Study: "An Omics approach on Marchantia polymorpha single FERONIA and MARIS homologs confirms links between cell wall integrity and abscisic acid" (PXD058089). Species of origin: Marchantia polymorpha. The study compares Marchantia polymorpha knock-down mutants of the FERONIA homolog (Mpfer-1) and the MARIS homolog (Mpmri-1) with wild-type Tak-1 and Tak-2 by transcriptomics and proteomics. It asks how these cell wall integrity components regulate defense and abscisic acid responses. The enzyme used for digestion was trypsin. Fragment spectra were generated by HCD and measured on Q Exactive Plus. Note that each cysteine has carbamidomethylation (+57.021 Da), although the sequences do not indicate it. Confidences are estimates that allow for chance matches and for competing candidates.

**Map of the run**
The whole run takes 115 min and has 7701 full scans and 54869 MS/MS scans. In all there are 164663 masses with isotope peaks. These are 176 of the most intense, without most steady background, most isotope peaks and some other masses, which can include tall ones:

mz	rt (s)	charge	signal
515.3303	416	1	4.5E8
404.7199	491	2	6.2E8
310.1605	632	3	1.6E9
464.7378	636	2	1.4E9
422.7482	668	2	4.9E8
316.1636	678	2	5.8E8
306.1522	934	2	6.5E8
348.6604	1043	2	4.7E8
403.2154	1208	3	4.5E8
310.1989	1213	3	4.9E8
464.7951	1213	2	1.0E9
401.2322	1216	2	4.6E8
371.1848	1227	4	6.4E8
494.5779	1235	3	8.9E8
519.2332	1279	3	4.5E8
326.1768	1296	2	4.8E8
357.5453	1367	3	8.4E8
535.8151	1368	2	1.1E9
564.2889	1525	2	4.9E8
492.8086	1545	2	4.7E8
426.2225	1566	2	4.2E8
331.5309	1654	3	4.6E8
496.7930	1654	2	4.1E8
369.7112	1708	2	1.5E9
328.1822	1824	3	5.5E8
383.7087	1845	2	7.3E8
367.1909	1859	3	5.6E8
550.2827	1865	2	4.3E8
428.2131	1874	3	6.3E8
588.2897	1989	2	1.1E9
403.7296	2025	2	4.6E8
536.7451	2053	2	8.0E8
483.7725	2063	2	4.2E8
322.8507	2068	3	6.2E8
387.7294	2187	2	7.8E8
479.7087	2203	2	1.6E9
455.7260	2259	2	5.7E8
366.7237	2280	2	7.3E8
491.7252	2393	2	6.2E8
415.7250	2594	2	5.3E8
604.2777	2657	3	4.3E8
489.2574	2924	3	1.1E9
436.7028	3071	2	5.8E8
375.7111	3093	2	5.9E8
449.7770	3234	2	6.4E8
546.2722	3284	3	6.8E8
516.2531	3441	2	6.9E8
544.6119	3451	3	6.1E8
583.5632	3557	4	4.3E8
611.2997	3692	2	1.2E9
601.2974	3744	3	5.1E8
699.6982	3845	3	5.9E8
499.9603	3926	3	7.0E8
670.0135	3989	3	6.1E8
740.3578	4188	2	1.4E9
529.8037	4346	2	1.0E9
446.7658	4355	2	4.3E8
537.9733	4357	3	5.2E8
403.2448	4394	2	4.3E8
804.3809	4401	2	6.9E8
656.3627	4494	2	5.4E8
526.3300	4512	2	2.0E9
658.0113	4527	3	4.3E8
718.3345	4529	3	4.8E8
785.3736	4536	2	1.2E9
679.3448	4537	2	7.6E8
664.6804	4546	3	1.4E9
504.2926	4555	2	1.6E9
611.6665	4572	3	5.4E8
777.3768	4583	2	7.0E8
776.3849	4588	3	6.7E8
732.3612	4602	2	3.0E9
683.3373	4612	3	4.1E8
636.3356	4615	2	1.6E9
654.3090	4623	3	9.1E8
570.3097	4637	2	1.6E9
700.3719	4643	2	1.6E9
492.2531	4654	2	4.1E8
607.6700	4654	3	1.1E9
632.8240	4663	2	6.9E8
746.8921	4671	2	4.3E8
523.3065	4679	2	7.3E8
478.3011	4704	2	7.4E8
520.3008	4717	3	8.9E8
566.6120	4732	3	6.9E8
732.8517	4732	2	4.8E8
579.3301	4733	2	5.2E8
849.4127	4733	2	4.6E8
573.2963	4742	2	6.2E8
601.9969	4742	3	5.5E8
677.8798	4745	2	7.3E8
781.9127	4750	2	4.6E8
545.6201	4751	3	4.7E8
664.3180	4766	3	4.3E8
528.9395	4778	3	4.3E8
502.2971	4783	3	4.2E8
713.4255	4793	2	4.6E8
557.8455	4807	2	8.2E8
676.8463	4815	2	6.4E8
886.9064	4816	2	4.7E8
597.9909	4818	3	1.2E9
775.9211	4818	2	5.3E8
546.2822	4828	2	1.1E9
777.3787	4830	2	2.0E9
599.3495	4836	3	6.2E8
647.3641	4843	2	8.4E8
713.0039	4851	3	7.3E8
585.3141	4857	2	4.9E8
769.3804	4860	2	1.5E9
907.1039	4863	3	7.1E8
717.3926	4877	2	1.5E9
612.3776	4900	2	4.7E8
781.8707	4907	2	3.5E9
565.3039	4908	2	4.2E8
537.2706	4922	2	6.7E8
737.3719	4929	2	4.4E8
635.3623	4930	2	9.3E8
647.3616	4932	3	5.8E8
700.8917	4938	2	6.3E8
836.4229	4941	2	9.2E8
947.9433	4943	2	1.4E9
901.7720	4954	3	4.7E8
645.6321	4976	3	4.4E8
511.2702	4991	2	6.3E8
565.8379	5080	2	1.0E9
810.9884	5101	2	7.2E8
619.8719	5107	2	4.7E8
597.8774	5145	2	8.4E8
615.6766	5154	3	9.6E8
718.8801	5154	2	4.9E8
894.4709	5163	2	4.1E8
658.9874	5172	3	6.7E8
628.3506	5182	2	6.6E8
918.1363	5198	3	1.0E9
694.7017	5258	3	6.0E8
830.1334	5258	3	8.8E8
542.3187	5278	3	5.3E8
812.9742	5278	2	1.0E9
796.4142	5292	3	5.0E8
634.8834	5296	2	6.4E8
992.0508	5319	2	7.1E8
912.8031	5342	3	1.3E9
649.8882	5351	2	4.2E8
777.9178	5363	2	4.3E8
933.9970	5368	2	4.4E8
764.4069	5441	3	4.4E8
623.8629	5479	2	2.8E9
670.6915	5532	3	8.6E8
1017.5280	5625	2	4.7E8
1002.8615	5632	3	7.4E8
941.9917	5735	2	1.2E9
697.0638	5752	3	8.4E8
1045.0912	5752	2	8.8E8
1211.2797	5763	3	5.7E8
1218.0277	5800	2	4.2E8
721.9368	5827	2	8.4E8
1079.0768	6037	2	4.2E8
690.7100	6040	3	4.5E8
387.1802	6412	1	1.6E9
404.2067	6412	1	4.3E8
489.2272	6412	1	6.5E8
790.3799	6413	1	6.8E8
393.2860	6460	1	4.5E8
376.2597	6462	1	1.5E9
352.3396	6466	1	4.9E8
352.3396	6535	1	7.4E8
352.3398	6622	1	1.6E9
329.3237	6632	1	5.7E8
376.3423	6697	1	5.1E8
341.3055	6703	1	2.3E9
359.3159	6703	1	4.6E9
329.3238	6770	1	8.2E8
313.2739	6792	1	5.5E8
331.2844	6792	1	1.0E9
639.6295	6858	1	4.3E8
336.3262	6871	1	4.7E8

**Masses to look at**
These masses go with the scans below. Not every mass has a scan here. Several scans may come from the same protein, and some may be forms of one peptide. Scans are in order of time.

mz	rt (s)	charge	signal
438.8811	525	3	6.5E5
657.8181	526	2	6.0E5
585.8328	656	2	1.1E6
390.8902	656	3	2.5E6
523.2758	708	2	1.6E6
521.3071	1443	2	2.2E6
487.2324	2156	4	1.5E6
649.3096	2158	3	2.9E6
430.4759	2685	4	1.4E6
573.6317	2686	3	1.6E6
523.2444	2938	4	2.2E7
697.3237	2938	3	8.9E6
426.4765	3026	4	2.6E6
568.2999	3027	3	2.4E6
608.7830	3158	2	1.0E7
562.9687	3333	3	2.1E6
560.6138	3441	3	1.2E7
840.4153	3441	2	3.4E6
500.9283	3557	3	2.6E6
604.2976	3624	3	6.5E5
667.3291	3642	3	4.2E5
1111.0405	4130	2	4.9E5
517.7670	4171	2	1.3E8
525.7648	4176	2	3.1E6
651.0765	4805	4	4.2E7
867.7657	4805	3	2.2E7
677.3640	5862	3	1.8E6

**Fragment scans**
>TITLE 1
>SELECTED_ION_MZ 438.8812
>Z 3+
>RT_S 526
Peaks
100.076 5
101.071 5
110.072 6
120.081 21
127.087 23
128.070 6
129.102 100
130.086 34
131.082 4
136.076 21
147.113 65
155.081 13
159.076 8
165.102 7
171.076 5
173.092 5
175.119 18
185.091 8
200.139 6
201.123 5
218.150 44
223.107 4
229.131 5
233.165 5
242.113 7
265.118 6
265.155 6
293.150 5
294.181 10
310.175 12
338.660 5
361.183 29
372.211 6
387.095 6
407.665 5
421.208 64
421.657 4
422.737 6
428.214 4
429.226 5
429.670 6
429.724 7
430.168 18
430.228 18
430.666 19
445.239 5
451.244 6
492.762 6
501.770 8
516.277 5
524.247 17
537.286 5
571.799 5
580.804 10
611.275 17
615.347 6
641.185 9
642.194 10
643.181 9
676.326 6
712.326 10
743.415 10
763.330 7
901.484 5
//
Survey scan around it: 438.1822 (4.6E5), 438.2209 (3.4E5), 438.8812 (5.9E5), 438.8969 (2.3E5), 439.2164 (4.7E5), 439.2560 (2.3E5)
Fragment assignments:
y1	175.119
y3	361.183
y4	524.247
y5	611.275
y6	712.326
b4	445.239
b5	516.277
b4-NH3	428.214
b6-H2O(2+)	293.150
Q immonium	101.071
Y immonium	136.076
Best hit: KSTQASTSYGER (99%)
Source protein: Mitochondrial carrier protein (AXG93_2891s1300, A0A176WNQ9)

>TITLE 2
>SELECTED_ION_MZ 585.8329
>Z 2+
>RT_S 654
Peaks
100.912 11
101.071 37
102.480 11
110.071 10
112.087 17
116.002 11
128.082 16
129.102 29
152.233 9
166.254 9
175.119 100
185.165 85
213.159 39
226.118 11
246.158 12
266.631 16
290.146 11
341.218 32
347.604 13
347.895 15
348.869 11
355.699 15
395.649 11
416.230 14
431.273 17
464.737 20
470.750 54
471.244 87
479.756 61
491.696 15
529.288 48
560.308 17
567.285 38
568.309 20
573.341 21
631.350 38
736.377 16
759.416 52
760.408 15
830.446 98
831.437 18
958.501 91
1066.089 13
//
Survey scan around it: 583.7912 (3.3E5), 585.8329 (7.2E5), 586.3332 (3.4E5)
Fragment assignments:
y1	175.119
y3	431.273
y4	560.308
y5	631.350
y6	759.416
y7	830.446
y8	958.501
y8(2+)	479.756
y9(2+)	529.288
b2	213.159
b3	341.218
y8-H2O(2+)	470.750
y8-NH3(2+)	471.244
a2	185.165
Q immonium	101.071
R-NH3 immonium	112.087
Best hit: LVQAQAEQKR (99%)
Source protein: DJ-1/PfpI domain-containing protein (AXG93_2121s1300, A0A176WE96)

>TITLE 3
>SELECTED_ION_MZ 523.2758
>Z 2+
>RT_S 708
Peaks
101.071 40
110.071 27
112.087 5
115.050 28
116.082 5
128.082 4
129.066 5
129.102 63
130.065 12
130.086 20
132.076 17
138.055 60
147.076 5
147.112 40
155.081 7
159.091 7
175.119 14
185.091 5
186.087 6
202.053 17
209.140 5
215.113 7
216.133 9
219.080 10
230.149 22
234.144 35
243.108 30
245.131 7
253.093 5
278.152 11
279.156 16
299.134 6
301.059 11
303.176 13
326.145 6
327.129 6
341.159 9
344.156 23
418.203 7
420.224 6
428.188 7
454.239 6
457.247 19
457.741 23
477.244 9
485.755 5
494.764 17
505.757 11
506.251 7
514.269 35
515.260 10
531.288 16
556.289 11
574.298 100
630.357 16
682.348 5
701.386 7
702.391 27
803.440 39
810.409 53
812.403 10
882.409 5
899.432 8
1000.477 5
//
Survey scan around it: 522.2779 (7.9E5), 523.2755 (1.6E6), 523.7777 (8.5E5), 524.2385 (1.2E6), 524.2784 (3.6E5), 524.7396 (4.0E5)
Fragment assignments:
y1	147.112
y2	234.144
y3	420.224
y4	477.244
y5	574.298
y6	702.391
y7	803.440
y9(2+)	494.764
b2	115.050
b3	243.108
b4	344.156
b8	812.403
b9	899.432
y1-H2O	129.102
y1-NH3	130.086
y2-H2O	216.133
y5-H2O	556.289
y8-H2O(2+)	457.247
y8-NH3(2+)	457.741
y9-H2O(2+)	485.755
b4-H2O	326.145
b4-NH3	327.129
b5-H2O	454.239
b9-NH3	882.409
a3	215.113
parent-H2O(2+)	514.269
PG internal	155.081
GQ internal	186.087
TK internal	230.149
PGW internal	341.159
Q immonium	101.071
W immonium	159.091
Best hit: GGQTKPGWSK (99%)
Source protein: LysM domain-containing protein (AXG93_4443s1020, A0A176VVJ9)

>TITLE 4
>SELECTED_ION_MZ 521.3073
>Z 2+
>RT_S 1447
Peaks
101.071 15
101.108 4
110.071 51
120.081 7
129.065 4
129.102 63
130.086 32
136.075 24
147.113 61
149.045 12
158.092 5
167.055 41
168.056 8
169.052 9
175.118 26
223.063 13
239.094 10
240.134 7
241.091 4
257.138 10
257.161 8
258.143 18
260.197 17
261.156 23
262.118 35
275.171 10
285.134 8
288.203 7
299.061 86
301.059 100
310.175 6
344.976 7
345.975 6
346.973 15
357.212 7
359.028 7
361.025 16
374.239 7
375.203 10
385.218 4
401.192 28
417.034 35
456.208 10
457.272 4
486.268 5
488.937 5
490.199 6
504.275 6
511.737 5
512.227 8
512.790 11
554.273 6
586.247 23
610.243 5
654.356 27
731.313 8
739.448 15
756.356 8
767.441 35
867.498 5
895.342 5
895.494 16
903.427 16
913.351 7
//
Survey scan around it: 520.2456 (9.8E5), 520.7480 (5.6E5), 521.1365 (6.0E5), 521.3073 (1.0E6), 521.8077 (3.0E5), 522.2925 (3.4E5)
Fragment assignments:
y1	147.113
y2	275.171
b3	385.218
b4	486.268
b6	654.356
b7	767.441
b8	895.494
y1-H2O	129.102
y1-NH3	130.086
y2-H2O	257.161
y2-NH3	258.143
a7	739.448
a8	867.498
parent-NH3(2+)	512.790
Q immonium	101.071
K immonium	101.108
Best hit: LRDTPALQK (85%)
Source protein: DJ-1/PfpI domain-containing protein (AXG93_2121s1300, A0A176WE96)

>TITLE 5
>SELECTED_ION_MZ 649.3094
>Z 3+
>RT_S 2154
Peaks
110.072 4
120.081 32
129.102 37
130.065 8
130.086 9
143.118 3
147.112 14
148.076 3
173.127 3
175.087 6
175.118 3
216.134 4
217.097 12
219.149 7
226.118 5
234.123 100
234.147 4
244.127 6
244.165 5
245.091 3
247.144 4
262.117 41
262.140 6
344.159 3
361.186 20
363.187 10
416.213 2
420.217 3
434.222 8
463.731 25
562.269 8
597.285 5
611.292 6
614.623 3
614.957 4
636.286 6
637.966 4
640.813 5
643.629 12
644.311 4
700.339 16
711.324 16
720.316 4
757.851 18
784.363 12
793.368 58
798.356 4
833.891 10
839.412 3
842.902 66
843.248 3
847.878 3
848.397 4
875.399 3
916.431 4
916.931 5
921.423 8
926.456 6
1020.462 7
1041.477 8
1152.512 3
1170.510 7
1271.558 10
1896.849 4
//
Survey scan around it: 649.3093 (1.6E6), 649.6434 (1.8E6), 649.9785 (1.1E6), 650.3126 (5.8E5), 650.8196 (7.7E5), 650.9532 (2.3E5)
Fragment assignments:
y1	147.112
y2	262.140
y3	363.187
y4	434.222
y5	597.285
y6	711.324
y7	839.412
y7(2+)	420.217
y8	926.456
y8(2+)	463.731
y9	1041.477
y10	1170.510
y11	1271.558
y11(2+)	636.286
y12(2+)	700.339
y13(2+)	757.851
y14(2+)	793.368
y15(3+)	562.269
y16(2+)	916.431
y16(3+)	611.292
b2	262.117
b3	361.186
b9	1020.462
b15(2+)	842.902
y1-H2O	129.102
y1-NH3	130.086
y2-H2O	244.127
y4-H2O	416.213
y10-H2O	1152.512
y14-H2O(2+)	784.363
b2-NH3	245.091
b3-NH3	344.159
b15-H2O(2+)	833.891
a2	234.123
parent-NH3(3+)	643.629
SK internal	216.134
FV-CO internal	219.149
FV internal	247.144
F immonium	120.081
y16(2+) iso1	916.931
Best hit: NFVADKTEDSKNYATDK (99%)
Source protein: LysM domain-containing protein (AXG93_4443s1020, A0A176VVJ9)

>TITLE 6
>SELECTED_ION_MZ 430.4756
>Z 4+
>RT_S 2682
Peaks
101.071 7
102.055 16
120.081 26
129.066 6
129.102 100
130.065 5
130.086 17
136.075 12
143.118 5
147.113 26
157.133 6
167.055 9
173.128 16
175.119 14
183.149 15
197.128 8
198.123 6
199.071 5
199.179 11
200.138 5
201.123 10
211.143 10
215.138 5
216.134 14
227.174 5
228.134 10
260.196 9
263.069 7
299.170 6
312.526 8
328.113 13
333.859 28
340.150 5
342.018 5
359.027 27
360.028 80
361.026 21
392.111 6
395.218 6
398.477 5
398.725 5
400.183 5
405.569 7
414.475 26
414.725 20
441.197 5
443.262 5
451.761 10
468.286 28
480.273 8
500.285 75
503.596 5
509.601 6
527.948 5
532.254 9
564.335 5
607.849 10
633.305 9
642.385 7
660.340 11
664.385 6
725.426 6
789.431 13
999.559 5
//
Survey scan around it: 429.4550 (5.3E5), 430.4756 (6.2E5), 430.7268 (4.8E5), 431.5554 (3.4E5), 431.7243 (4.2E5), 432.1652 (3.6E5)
Fragment assignments:
y1	147.113
y5	642.385
y6	789.431
y6(2+)	395.218
y7(2+)	451.761
y8	999.559
y8(2+)	500.285
y8(3+)	333.859
y9(2+)	564.335
y10(2+)	607.849
y10(3+)	405.569
y11(2+)	664.385
y11(3+)	443.262
b2	263.069
b3	392.111
y1-H2O	129.102
y1-NH3	130.086
y6-CH4SO	725.426
y8-CH4SO(2+)	468.286
b2-CH4SO	199.071
b3-CH4SO	328.113
b4-CH4SO	441.197
b7-H2O(2+)	400.183
parent-CH4SO(4+)	414.475
E immonium	102.055
parent-CH4SO(4+) iso1	414.725
Best hit: M[+15.9949]DEISKPLM[+15.9949]IRPEK (99%)
Source protein: DJ-1/PfpI domain-containing protein (AXG93_2121s1300, A0A176WE96)

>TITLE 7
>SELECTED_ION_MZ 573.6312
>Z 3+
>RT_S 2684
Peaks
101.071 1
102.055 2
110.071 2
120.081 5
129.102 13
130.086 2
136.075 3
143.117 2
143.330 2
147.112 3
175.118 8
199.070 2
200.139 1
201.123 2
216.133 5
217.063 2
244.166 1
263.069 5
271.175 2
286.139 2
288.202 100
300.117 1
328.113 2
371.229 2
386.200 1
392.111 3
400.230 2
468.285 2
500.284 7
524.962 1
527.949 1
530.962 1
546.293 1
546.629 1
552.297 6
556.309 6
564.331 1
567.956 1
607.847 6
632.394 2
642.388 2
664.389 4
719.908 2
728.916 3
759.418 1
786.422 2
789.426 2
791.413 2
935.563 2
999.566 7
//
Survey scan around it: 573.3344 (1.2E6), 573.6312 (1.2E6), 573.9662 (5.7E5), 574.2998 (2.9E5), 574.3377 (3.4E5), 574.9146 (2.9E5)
Same neutral mass as scan 6, in a different charge state and at about the same time. The peaks in common include scan 6's y1, y5, y6, y8, y8(2+), y9(2+), y10(2+) and y11(2+).
Fragment assignments:
y1	147.112
y5	642.388
y6	789.426
y8	999.566
y8(2+)	500.284
y9(2+)	564.331
y10(2+)	607.847
y11(2+)	664.389
y12(2+)	728.916
y13(2+)	786.422
b2	263.069
b3	392.111
y1-H2O	129.102
y1-NH3	130.086
y8-CH4SO	935.563
y8-CH4SO(2+)	468.285
y11-CH4SO(2+)	632.394
y12-H2O(2+)	719.908
b2-CH4SO	199.070
b3-CH4SO	328.113
parent-CH4SO(3+)	552.297
parent-NH3(3+)	567.956
E immonium	102.055
Best hit: M[+15.9949]DEISKPLM[+15.9949]IRPEK (99%)
Source protein: DJ-1/PfpI domain-containing protein (AXG93_2121s1300, A0A176WE96)

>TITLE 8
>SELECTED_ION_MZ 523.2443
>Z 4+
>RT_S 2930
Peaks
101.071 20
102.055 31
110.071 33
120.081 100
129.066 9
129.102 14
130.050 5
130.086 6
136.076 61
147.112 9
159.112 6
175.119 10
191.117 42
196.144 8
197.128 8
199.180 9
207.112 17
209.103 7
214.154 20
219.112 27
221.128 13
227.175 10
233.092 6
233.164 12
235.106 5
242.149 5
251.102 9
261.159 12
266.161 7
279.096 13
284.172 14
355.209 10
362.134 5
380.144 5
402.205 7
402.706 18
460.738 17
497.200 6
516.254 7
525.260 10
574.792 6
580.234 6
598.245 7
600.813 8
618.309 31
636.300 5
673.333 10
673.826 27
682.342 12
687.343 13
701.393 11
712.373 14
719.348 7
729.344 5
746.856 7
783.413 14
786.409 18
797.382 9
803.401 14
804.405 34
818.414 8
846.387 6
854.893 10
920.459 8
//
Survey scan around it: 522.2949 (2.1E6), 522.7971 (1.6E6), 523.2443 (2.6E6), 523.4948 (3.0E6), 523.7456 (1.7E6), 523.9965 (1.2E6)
Fragment assignments:
y1	147.112
y2	284.172
y3	355.209
y7	712.373
y8	783.413
y9	920.459
y9(2+)	460.738
y10(2+)	525.260
y11(2+)	574.792
y12(2+)	618.309
y13(2+)	682.342
y14(2+)	746.856
y15(2+)	797.382
y16(2+)	854.893
b2	219.112
b4	497.200
b5	598.245
y1-H2O	129.102
y1-NH3	130.086
y2-H2O	266.161
y10-H2O(2+)	516.254
y13-H2O(2+)	673.333
y13-NH3(2+)	673.826
y16-NH3(2+)	846.387
b5-H2O	580.234
a2	191.117
AG internal	129.066
AY-CO internal	207.112
HA internal	209.103
AY internal	235.106
YD-CO internal	251.102
YD internal	279.096
YDT-H2O internal	362.134
YDT internal	380.144
Q immonium	101.071
E immonium	102.055
H immonium	110.071
F immonium	120.081
Y immonium	136.076
Best hit: FAYDTEQSVEHAGSNVAHK (99%)
Source protein: LysM domain-containing protein (AXG93_4443s1020, A0A176VVJ9)

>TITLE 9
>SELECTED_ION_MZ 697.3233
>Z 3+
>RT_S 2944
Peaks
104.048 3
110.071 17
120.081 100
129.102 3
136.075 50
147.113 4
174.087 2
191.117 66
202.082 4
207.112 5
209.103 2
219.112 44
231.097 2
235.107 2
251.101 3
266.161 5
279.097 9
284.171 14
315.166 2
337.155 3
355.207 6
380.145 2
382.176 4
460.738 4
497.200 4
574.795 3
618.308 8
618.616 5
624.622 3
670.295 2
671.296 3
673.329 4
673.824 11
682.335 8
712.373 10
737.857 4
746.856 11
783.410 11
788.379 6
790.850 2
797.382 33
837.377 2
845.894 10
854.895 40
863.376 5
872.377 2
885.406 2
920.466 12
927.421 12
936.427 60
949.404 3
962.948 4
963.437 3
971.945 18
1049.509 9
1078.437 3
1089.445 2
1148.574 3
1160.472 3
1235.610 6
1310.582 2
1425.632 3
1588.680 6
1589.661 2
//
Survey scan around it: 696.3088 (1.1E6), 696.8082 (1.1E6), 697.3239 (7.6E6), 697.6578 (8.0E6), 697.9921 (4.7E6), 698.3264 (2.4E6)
Same neutral mass as scan 8, at another charge and at about the same time. The peaks in common include scan 8's y9, y9(2+), y11(2+), y12(2+), y13(2+), y14(2+), y15(2+) and y16(2+).
Fragment assignments:
y1	147.113
y2	284.171
y3	355.207
y7	712.373
y8	783.410
y9	920.466
y9(2+)	460.738
y10	1049.509
y11	1148.574
y11(2+)	574.795
y12	1235.610
y12(2+)	618.308
y13(2+)	682.335
y14(2+)	746.856
y15(2+)	797.382
y16(2+)	854.895
y17(2+)	936.427
y17(3+)	624.622
y18(2+)	971.945
b2	219.112
b3	382.176
b4	497.200
y1-H2O	129.102
y2-H2O	266.161
y13-H2O(2+)	673.329
y13-NH3(2+)	673.824
y14-H2O(2+)	737.857
y15-H2O(2+)	788.379
y16-H2O(2+)	845.894
y17-H2O(2+)	927.421
y18-H2O(2+)	962.948
a2	191.117
SN-CO internal	174.087
SN internal	202.082
AY-CO internal	207.112
HA internal	209.103
TE internal	231.097
AY internal	235.107
YD-CO internal	251.101
YD internal	279.097
QSV internal	315.166
YDT internal	380.145
H immonium	110.071
F immonium	120.081
Y immonium	136.075
Best hit: FAYDTEQSVEHAGSNVAHK (99%)
Source protein: LysM domain-containing protein (AXG93_4443s1020, A0A176VVJ9)

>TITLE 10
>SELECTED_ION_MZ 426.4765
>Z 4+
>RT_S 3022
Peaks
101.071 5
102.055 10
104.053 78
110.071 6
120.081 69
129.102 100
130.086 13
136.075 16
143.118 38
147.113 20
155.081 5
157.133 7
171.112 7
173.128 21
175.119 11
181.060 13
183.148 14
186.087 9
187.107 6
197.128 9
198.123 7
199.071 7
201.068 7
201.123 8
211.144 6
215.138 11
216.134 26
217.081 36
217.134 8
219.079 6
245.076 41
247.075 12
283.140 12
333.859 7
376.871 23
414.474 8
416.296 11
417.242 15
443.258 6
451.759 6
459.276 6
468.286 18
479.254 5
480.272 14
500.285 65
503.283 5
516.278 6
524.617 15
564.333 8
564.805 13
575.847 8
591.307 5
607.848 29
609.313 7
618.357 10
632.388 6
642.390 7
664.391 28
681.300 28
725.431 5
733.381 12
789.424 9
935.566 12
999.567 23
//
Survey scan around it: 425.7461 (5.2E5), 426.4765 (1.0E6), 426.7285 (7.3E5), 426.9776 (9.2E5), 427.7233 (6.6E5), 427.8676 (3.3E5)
Relative to scan 7, the neutral mass is about 15.99 Da lighter. Shared peaks include that scan's y1, y5, y6, y8, y8(2+), y9(2+), y10(2+) and y11(2+). Shifted by that mass: scan 7's b2 to 247.075.
Fragment assignments:
y1	147.113
y3(2+)	187.107
y5	642.390
y6	789.424
y7(2+)	451.759
y8	999.567
y8(2+)	500.285
y8(3+)	333.859
y9(2+)	564.333
y10(2+)	607.848
y11(2+)	664.391
y11(3+)	443.258
y13(3+)	524.617
b2	247.075
y1-H2O	129.102
y1-NH3	130.086
y6-CH4SO	725.431
y8-CH4SO	935.566
y8-CH4SO(2+)	468.286
y10-CH4SO(2+)	575.847
y11-CH4SO(2+)	632.388
a2	219.079
E immonium	102.055
M immonium	104.053
Best hit: MDEISKPLM[+15.9949]IRPEK (99%)
Source protein: DJ-1/PfpI domain-containing protein (AXG93_2121s1300, A0A176WE96)

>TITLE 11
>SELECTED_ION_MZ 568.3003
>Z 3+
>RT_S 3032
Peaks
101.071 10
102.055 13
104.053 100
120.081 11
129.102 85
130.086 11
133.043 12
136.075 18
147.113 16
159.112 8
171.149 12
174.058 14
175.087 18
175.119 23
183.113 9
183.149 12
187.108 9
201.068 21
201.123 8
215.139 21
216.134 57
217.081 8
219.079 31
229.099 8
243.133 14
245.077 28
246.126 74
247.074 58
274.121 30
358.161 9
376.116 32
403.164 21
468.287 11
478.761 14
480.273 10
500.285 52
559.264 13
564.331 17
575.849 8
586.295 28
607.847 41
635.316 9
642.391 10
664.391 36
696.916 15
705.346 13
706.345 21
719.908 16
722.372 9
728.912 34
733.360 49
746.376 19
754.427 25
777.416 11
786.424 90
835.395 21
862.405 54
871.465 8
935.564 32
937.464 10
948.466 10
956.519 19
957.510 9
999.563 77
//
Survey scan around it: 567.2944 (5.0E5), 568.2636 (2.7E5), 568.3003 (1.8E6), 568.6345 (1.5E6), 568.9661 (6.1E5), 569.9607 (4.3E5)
Same neutral mass as scan 10, at another charge and at about the same time. Shared peaks include scan 10's y1, y3(2+), y5, y8, y8(2+), y9(2+), y10(2+) and y11(2+).
Fragment assignments:
y1	147.113
y3(2+)	187.108
y5	642.391
y8	999.563
y8(2+)	500.285
y9(2+)	564.331
y10(2+)	607.847
y11(2+)	664.391
y12(2+)	728.912
y13(2+)	786.424
b2	247.074
b3	376.116
y1-H2O	129.102
y1-NH3	130.086
y8-CH4SO	935.564
y8-CH4SO(2+)	468.287
y10-CH4SO(2+)	575.849
y12-CH4SO(2+)	696.916
y12-H2O(2+)	719.908
y13-CH4SO(2+)	754.427
y13-H2O(2+)	777.416
a2	219.079
IS-H2O internal	183.113
IS internal	201.123
EI-CO internal	215.139
SK internal	216.134
DE-CO internal	217.081
EI internal	243.133
DE internal	245.077
DEI internal	358.161
E immonium	102.055
M immonium	104.053
Best hit: MDEISKPLM[+15.9949]IRPEK (99%)
Source protein: DJ-1/PfpI domain-containing protein (AXG93_2121s1300, A0A176WE96)

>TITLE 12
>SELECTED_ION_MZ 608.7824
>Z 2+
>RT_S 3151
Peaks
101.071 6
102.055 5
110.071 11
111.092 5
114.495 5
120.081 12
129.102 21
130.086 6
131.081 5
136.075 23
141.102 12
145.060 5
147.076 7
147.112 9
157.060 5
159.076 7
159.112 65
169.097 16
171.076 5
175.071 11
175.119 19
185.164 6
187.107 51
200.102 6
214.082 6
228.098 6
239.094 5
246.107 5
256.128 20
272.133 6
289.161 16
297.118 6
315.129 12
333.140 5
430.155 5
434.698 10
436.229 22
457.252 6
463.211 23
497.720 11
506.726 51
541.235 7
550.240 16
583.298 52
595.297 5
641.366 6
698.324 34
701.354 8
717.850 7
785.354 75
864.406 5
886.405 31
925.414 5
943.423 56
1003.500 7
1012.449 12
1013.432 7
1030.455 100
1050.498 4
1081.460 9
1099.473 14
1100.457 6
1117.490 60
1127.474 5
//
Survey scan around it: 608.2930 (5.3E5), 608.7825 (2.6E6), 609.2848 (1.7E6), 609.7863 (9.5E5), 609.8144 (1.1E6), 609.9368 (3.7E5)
Fragment assignments:
y1	175.119
y2	289.161
y3	436.229
y4	583.298
y5	698.324
y6	785.354
y7	886.405
y8	943.423
y9	1030.455
y10	1117.490
b2	187.107
y2-NH3	272.133
y7-H2O(2+)	434.698
y8-H2O	925.414
y8-H2O(2+)	463.211
y9-H2O	1012.449
y9-NH3	1013.432
y9-H2O(2+)	506.726
y10-H2O	1099.473
y10-NH3	1100.457
y10-H2O(2+)	550.240
b2-H2O	169.097
b3-H2O	256.128
a2	159.112
GT-CO internal	131.081
SG internal	145.060
SS-CO internal	147.076
SS-H2O internal	157.060
GT internal	159.076
SS internal	175.071
SGT-H2O internal	228.098
SGT internal	246.107
SSGT internal	333.140
F immonium	120.081
Best hit: VSSGTSDFFNR (99%)
Source protein: LysM domain-containing protein (AXG93_4443s1020, A0A176VVJ9)

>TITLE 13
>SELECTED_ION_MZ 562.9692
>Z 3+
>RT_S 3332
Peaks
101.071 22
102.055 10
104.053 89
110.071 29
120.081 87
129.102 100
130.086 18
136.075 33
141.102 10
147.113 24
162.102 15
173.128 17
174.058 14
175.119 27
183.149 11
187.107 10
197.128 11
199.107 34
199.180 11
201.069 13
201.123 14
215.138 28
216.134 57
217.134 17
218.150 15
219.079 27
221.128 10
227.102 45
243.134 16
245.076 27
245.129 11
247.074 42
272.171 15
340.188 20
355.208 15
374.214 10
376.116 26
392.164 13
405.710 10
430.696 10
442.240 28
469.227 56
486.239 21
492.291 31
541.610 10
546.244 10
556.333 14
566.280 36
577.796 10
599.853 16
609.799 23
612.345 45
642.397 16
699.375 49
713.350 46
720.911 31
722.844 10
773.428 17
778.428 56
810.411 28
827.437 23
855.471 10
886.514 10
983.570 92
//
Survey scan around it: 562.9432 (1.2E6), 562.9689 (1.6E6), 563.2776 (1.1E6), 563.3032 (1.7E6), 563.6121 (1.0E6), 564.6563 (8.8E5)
Relative to scan 10, this peptide measures about 15.99 Da lighter. The peaks in common include scan 10's b2, y1, y3(2+) and y5. Shifted by that mass, divided by the ion's charge: that scan's y6 to 773.428, y8 to 983.570, y8(2+) to 492.291, y9(2+) to 556.333, y10(2+) to 599.853.
Fragment assignments:
y1	147.113
y3(2+)	187.107
y5	642.397
y6	773.428
y7	886.514
y8	983.570
y8(2+)	492.291
y9(2+)	556.333
y10(2+)	599.853
y12(2+)	720.911
y13(2+)	778.428
b2	247.074
b3	376.116
y1-H2O	129.102
y1-NH3	130.086
a2	219.079
E immonium	102.055
M immonium	104.053
Best hit: MDEISKPLMIRPEK (99%)
Source protein: DJ-1/PfpI domain-containing protein (AXG93_2121s1300, A0A176WE96)
Looks chimeric with: PELEPFM[+15.9949]QSGISHAK, 3+, precursor 562.94. Ions: y2 218.150, b2 227.102, b3 340.188, y3 355.208, y4 442.240, b4 469.227, b5 566.280, y6 612.345, y7 699.375, b6 713.350, y8 827.437

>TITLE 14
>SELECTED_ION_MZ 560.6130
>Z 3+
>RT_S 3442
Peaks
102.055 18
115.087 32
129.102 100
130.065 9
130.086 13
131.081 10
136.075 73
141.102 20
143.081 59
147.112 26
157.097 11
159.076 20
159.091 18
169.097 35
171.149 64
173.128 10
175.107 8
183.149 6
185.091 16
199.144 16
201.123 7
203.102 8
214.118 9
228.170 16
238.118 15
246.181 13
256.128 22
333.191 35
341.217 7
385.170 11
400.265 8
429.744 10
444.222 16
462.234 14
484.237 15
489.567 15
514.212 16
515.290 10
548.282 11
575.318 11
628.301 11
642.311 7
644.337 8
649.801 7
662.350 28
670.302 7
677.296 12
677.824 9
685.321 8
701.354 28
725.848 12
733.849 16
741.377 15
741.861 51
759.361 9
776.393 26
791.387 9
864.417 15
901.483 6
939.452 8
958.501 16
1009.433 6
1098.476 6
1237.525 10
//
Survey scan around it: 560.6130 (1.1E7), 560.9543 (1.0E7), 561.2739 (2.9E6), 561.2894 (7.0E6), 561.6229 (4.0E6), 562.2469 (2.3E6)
Fragment assignments:
y1	147.112
y2	333.191
y3	462.234
y4	575.318
y5	662.350
y6	776.393
y7	939.452
b2	228.170
b7	741.377
y1-H2O	129.102
y1-NH3	130.086
y3-H2O	444.222
y5-H2O	644.337
y6-NH3	759.361
PSA-H2O internal	238.118
PSA internal	256.128
PSAE internal	385.170
PSAEE internal	514.212
E immonium	102.055
Y immonium	136.075
W immonium	159.091
Best hit: VKPSAEEYNSLEWK (99%)
Source protein: DJ-1/PfpI domain-containing protein (AXG93_2121s1300, A0A176WE96)

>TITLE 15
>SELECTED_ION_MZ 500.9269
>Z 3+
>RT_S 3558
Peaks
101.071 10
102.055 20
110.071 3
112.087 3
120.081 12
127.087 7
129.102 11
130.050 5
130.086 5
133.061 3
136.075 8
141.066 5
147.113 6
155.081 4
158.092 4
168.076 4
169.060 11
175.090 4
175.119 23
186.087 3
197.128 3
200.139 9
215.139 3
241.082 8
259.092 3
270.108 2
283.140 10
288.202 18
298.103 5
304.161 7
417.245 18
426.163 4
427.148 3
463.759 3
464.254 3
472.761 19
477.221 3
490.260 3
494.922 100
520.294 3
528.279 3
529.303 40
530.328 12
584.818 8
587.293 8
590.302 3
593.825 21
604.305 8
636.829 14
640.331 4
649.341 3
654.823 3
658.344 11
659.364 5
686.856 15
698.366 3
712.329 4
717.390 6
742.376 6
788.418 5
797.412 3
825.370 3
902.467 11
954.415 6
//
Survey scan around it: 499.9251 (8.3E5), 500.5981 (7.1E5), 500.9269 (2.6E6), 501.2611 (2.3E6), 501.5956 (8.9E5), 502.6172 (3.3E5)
Fragment assignments:
y1	175.119
y2	304.161
y3	417.245
y4	530.328
y6	788.418
y7(2+)	472.761
y8(2+)	529.303
y9(2+)	593.825
y10(2+)	658.344
y11(2+)	686.856
b2	186.087
y7-H2O(2+)	463.759
y8-H2O(2+)	520.294
y9-H2O(2+)	584.818
y10-H2O(2+)	649.341
b2-H2O	168.076
b2-NH3	169.060
b3-NH3	298.103
b4-H2O	426.163
b4-NH3	427.148
b7-NH3	825.370
b8-NH3	954.415
b8-H2O(2+)	477.221
b10-H2O(2+)	590.302
b11-H2O(2+)	654.823
a1	101.071
a2	158.092
parent-H2O(3+)	494.922
EE-H2O internal	241.082
EE internal	259.092
EELR internal	528.279
E immonium	102.055
R-NH3 immonium	112.087
Best hit: QGEELREELLER (99%)
Source protein: Protein LOW PSII ACCUMULATION 1, chloroplastic (Mp_7g15330, A0AAF6BZU9)

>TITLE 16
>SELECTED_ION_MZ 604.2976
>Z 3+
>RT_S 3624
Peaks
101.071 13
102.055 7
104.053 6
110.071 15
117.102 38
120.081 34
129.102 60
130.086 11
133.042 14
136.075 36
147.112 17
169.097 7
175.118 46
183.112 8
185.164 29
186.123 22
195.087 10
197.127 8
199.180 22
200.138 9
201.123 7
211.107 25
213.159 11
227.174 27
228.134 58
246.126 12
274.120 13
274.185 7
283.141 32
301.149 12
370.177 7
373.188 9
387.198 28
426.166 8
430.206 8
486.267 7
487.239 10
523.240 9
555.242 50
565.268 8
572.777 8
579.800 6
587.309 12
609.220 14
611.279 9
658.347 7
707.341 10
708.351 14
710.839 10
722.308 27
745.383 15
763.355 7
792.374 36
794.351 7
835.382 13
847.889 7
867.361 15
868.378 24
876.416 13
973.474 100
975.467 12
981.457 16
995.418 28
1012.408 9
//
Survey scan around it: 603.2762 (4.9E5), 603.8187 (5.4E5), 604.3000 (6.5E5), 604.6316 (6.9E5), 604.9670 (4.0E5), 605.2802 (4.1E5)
Fragment assignments:
y1	175.118
y3	387.198
y4	486.267
y5	587.309
y6	658.347
y7	745.383
y8	876.416
y9	973.474
y9(2+)	487.239
y11(2+)	579.800
y13(2+)	710.839
y14(2+)	792.374
b2	228.134
y3-NH3	370.177
y8-NH3(2+)	430.206
y15-NH3(2+)	847.889
b2-NH3	211.107
b3-H2O	373.188
a2	200.138
TV-H2O internal	183.112
GK internal	186.123
VP internal	197.127
TV internal	201.123
DGK internal	301.149
YFD internal	426.166
Q immonium	101.071
M immonium	104.053
F immonium	120.081
Y immonium	136.075
Best hit: VQYFDGKPMSATVPDR (99%)
Source protein: Translation elongation factor P/YeiP central domain-containing protein (AXG93_2550s1150, A0A176VLD8)

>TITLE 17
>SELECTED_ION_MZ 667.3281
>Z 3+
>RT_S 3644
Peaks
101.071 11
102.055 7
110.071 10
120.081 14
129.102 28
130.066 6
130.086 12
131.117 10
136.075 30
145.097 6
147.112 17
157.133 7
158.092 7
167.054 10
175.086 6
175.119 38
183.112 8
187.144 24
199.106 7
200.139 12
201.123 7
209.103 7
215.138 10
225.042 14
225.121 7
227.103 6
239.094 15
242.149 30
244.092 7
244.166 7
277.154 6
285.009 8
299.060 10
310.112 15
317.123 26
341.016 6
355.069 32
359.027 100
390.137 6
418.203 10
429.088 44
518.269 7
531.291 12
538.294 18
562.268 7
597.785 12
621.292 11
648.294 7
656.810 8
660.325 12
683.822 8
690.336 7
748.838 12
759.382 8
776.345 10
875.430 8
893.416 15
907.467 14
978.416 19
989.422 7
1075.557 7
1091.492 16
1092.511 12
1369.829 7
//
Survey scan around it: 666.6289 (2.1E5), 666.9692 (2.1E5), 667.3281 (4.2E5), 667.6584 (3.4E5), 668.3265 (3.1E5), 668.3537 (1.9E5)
Fragment assignments:
y1	175.119
y4	418.203
y5	531.291
y6	660.325
y17(2+)	893.416
b2	215.138
b12(2+)	621.292
y1-NH3	158.092
a2	187.144
a3	244.166
E immonium	102.055
Best hit: TLGRPGNLSDDDVELGGER (90%)
Source protein: Sugar phosphate transporter domain-containing protein (AXG93_1847s1460, A0A176VH35)

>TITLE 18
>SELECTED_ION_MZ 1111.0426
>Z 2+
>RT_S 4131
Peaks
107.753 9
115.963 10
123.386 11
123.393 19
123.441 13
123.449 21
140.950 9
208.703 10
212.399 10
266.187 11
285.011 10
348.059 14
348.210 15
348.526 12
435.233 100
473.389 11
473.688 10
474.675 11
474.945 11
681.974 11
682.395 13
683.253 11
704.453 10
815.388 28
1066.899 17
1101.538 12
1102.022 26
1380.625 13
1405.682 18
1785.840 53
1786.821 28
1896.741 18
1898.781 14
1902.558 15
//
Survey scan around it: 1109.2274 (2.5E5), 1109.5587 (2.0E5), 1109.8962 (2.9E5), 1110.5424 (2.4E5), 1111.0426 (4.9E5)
Fragment assignments:
y3	435.233
y12	1405.682
b7	815.388
b16	1785.840
parent-H2O(2+)	1101.538
parent-NH3(2+)	1102.022
Best hit: RDESIVDNYHGTLVADPYR as its M+1 isotope (35%)
Source protein: Prolyl endopeptidase (Mp_7g08530, A0AAF6BXG0), if the peptide is right

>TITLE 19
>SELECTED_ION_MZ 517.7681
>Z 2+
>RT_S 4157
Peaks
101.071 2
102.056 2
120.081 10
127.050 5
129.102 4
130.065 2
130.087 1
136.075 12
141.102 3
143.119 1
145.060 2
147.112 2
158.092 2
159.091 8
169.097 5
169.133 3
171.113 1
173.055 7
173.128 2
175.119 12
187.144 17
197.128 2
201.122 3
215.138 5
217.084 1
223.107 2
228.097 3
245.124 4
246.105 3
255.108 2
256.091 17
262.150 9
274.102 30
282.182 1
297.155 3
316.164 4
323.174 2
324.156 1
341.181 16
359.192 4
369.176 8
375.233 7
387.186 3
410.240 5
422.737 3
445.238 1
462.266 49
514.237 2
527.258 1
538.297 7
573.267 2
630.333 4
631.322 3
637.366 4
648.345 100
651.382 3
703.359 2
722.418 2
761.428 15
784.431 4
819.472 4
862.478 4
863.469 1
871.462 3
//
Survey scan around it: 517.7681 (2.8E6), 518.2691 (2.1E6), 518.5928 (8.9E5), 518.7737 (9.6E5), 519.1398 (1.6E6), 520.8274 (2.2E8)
Fragment assignments:
y1	175.119
y2	262.150
y3	375.233
y4	462.266
y5	648.345
y6	761.428
y7	862.478
b2	173.055
b3	274.102
b4	387.186
b5	573.267
y1-NH3	158.092
y2-NH3	245.124
y4-NH3	445.238
y5-H2O	630.333
y5-NH3	631.322
y5-NH3(2+)	316.164
y7-H2O(2+)	422.737
b3-H2O	256.091
b4-H2O	369.176
a2	145.060
a3	246.105
a4	359.192
SI-CO internal	173.128
TL-CO internal	187.144
TL-H2O internal	197.128
SI internal	201.122
TL internal	215.138
DT internal	217.084
W immonium	159.091
Best hit: GDTLWSISR (99%)
Source protein: LysM domain-containing protein (AXG93_4443s1020, A0A176VVJ9)

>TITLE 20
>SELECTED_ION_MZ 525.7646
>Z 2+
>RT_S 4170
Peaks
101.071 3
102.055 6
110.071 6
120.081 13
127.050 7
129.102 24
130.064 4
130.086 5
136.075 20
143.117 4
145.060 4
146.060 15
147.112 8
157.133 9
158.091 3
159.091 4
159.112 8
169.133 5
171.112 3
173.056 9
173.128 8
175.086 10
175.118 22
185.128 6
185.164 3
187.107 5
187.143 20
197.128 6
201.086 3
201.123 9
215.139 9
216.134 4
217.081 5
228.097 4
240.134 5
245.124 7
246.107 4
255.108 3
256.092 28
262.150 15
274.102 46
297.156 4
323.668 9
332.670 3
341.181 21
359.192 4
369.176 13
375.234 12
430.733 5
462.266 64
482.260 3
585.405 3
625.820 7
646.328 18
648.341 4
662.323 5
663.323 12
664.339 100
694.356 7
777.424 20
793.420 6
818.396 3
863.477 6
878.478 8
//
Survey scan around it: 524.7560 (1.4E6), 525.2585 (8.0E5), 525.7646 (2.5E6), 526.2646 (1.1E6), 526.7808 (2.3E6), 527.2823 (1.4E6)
Relative to scan 19, this peptide measures about 15.99 Da heavier. The peaks in common include scan 19's b2, b3, y1, y2, y3 and y4. Shifted by that mass: scan 19's y5 to 664.339, y6 to 777.424, y7 to 878.478.
Fragment assignments:
y1	175.118
y2	262.150
y3	375.234
y4	462.266
y5	664.339
y5(2+)	332.670
y6	777.424
y7	878.478
b2	173.056
b3	274.102
y1-NH3	158.091
y2-NH3	245.124
y5-H2O	646.328
y5-H2O(2+)	323.668
y7-H2O(2+)	430.733
b3-H2O	256.092
b4-H2O	369.176
a2	145.060
a3	246.107
SI-CO internal	173.128
TL-CO internal	187.143
TL-H2O internal	197.128
SI internal	201.123
TL internal	215.139
DT internal	217.081
W immonium	159.091
Best hit: GDTLW[+15.9949]SISR (90%)
Source protein: LysM domain-containing protein (AXG93_4443s1020, A0A176VVJ9)

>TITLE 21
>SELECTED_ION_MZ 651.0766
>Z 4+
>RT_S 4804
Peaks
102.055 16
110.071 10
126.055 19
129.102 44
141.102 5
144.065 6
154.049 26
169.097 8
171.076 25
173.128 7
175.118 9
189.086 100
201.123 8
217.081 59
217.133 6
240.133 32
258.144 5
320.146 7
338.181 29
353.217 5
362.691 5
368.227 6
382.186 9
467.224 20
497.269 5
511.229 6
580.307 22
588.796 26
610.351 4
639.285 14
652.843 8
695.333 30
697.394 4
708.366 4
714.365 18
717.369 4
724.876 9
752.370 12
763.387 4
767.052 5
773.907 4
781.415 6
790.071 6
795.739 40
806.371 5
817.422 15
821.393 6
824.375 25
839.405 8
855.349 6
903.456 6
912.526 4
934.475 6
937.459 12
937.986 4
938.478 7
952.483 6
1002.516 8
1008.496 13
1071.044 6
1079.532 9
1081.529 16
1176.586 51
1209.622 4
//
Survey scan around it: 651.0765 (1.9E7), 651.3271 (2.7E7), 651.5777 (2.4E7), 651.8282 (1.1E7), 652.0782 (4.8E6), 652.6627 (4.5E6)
Fragment assignments:
y1	175.118
y2	338.181
y3	467.224
y4	580.307
y5	695.333
y6	824.375
y7	937.459
y8	1008.496
y9	1079.532
y10	1176.586
y10(2+)	588.796
y11(2+)	652.843
y12(2+)	717.369
y13(2+)	773.907
y14(2+)	817.422
y16(2+)	937.986
y17(2+)	1002.516
y18(2+)	1071.044
y18(3+)	714.365
y19(3+)	763.387
y20(3+)	795.739
b2	217.081
y6-H2O	806.371
y12-H2O(2+)	708.366
a2	189.086
PA-CO internal	141.102
PA internal	169.097
IS-CO internal	173.128
IS internal	201.123
PAA internal	240.133
EK internal	258.144
PAAL internal	353.217
KPAA internal	368.227
PFH internal	382.186
EPFH internal	511.229
PFHEQ internal	639.285
PFHEQI internal	752.370
E immonium	102.055
H immonium	110.071
Best hit: SEPFHEQISIEKPAALEDLEYR (99%)
Source protein: LysM domain-containing protein (AXG93_4443s1020, A0A176VVJ9)

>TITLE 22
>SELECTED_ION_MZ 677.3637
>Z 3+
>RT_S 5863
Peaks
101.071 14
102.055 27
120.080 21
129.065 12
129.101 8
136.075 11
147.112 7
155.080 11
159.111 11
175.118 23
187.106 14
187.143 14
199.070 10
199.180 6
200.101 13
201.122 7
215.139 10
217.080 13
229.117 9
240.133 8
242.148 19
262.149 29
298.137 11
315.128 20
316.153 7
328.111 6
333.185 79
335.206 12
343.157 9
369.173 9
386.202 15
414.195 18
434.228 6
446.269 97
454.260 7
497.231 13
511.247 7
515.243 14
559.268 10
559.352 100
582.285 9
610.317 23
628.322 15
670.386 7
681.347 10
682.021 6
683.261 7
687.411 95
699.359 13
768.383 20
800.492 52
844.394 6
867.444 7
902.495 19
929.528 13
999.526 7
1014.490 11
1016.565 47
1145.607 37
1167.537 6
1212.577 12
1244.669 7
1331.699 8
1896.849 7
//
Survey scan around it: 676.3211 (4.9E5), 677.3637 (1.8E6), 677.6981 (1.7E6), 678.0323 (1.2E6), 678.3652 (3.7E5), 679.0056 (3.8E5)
Fragment assignments:
y1	175.118
y2	262.149
y3	333.185
y4	446.269
y5	559.352
y6	687.411
y7	800.492
y8	929.528
y9	1016.565
y10	1145.607
y11	1244.669
y12	1331.699
b2	129.065
b3	200.101
b4	315.128
b5	414.195
b6	515.243
b7	628.322
b8	699.359
b11	1014.490
y6-NH3	670.386
y6-H2O(2+)	335.206
y9-NH3	999.526
b6-H2O	497.231
b7-H2O	610.317
b8-H2O	681.347
b9-H2O	768.383
b10-H2O	867.444
b13-H2O	1212.577
a2	101.071
a5	386.202
SV-CO internal	159.111
SV internal	187.106
TI-CO internal	187.143
ES-H2O internal	199.070
VT internal	201.122
TI internal	215.139
ES internal	217.080
VE internal	229.117
LQ internal	242.148
GADV internal	343.157
E immonium	102.055
Best hit: AGADVTIASVESELQILASR (99%)
Source protein: DJ-1/PfpI domain-containing protein (AXG93_2121s1300, A0A176WE96)

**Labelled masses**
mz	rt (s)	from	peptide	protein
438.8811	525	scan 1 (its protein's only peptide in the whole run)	KSTQASTSYGER	Mitochondrial carrier protein (A0A176WNQ9) (rests on one peptide)
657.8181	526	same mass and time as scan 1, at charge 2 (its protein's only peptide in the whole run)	KSTQASTSYGER	Mitochondrial carrier protein (A0A176WNQ9) (rests on one peptide)
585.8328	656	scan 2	LVQAQAEQKR	DJ-1/PfpI domain-containing protein (A0A176WE96)
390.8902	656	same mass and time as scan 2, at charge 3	LVQAQAEQKR	DJ-1/PfpI domain-containing protein (A0A176WE96)
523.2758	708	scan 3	GGQTKPGWSK	LysM domain-containing protein (A0A176VVJ9)
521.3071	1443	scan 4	LRDTPALQK	DJ-1/PfpI domain-containing protein (A0A176WE96)
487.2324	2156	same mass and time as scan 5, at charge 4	NFVADKTEDSKNYATDK	LysM domain-containing protein (A0A176VVJ9)
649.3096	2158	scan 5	NFVADKTEDSKNYATDK	LysM domain-containing protein (A0A176VVJ9)
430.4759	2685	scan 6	M[+15.9949]DEISKPLM[+15.9949]IRPEK	DJ-1/PfpI domain-containing protein (A0A176WE96)
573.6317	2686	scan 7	M[+15.9949]DEISKPLM[+15.9949]IRPEK	DJ-1/PfpI domain-containing protein (A0A176WE96)
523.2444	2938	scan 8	FAYDTEQSVEHAGSNVAHK	LysM domain-containing protein (A0A176VVJ9)
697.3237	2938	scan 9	FAYDTEQSVEHAGSNVAHK	LysM domain-containing protein (A0A176VVJ9)
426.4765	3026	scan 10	MDEISKPLM[+15.9949]IRPEK	DJ-1/PfpI domain-containing protein (A0A176WE96)
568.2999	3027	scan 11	MDEISKPLM[+15.9949]IRPEK	DJ-1/PfpI domain-containing protein (A0A176WE96)
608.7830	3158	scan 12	VSSGTSDFFNR	LysM domain-containing protein (A0A176VVJ9)
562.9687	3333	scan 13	MDEISKPLMIRPEK	DJ-1/PfpI domain-containing protein (A0A176WE96)
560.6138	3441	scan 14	VKPSAEEYNSLEWK	DJ-1/PfpI domain-containing protein (A0A176WE96)
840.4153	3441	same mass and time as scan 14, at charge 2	VKPSAEEYNSLEWK	DJ-1/PfpI domain-containing protein (A0A176WE96)
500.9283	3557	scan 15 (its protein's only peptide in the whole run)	QGEELREELLER	Protein LOW PSII ACCUMULATION 1, chloroplastic (A0AAF6BZU9) (rests on one peptide)
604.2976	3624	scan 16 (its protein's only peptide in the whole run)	VQYFDGKPMSATVPDR	Translation elongation factor P/YeiP central domain-containing protein (A0A176VLD8) (rests on one peptide)
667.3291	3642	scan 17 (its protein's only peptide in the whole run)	TLGRPGNLSDDDVELGGER	Sugar phosphate transporter domain-containing protein (A0A176VH35) (rests on one peptide)
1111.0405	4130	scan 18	RDESIVDNYHGTLVADPYR as its M+1 isotope (only a guess)	Prolyl endopeptidase (A0AAF6BXG0), if the peptide is right
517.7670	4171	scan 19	GDTLWSISR	LysM domain-containing protein (A0A176VVJ9)
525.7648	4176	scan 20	GDTLW[+15.9949]SISR	LysM domain-containing protein (A0A176VVJ9)
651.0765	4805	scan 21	SEPFHEQISIEKPAALEDLEYR	LysM domain-containing protein (A0A176VVJ9)
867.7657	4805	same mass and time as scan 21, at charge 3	SEPFHEQISIEKPAALEDLEYR	LysM domain-containing protein (A0A176VVJ9)
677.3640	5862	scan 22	AGADVTIASVESELQILASR	DJ-1/PfpI domain-containing protein (A0A176WE96)

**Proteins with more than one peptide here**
- Scans 2, 4, 6, 7, 10, 11, 13, 14 and 22: 5 peptides of DJ-1/PfpI domain-containing protein (AXG93_2121s1300, A0A176WE96). These scans cover residues 118-137, 170-188 and 273-300 of its 500 residues.
- Scans 3, 5, 8, 9, 12, 19, 20 and 21: 6 peptides of LysM domain-containing protein (AXG93_4443s1020, A0A176VVJ9). These scans cover residues 64-85, 133-143, 168-184, 275-293, 306-315 and 329-337 of its 368 residues.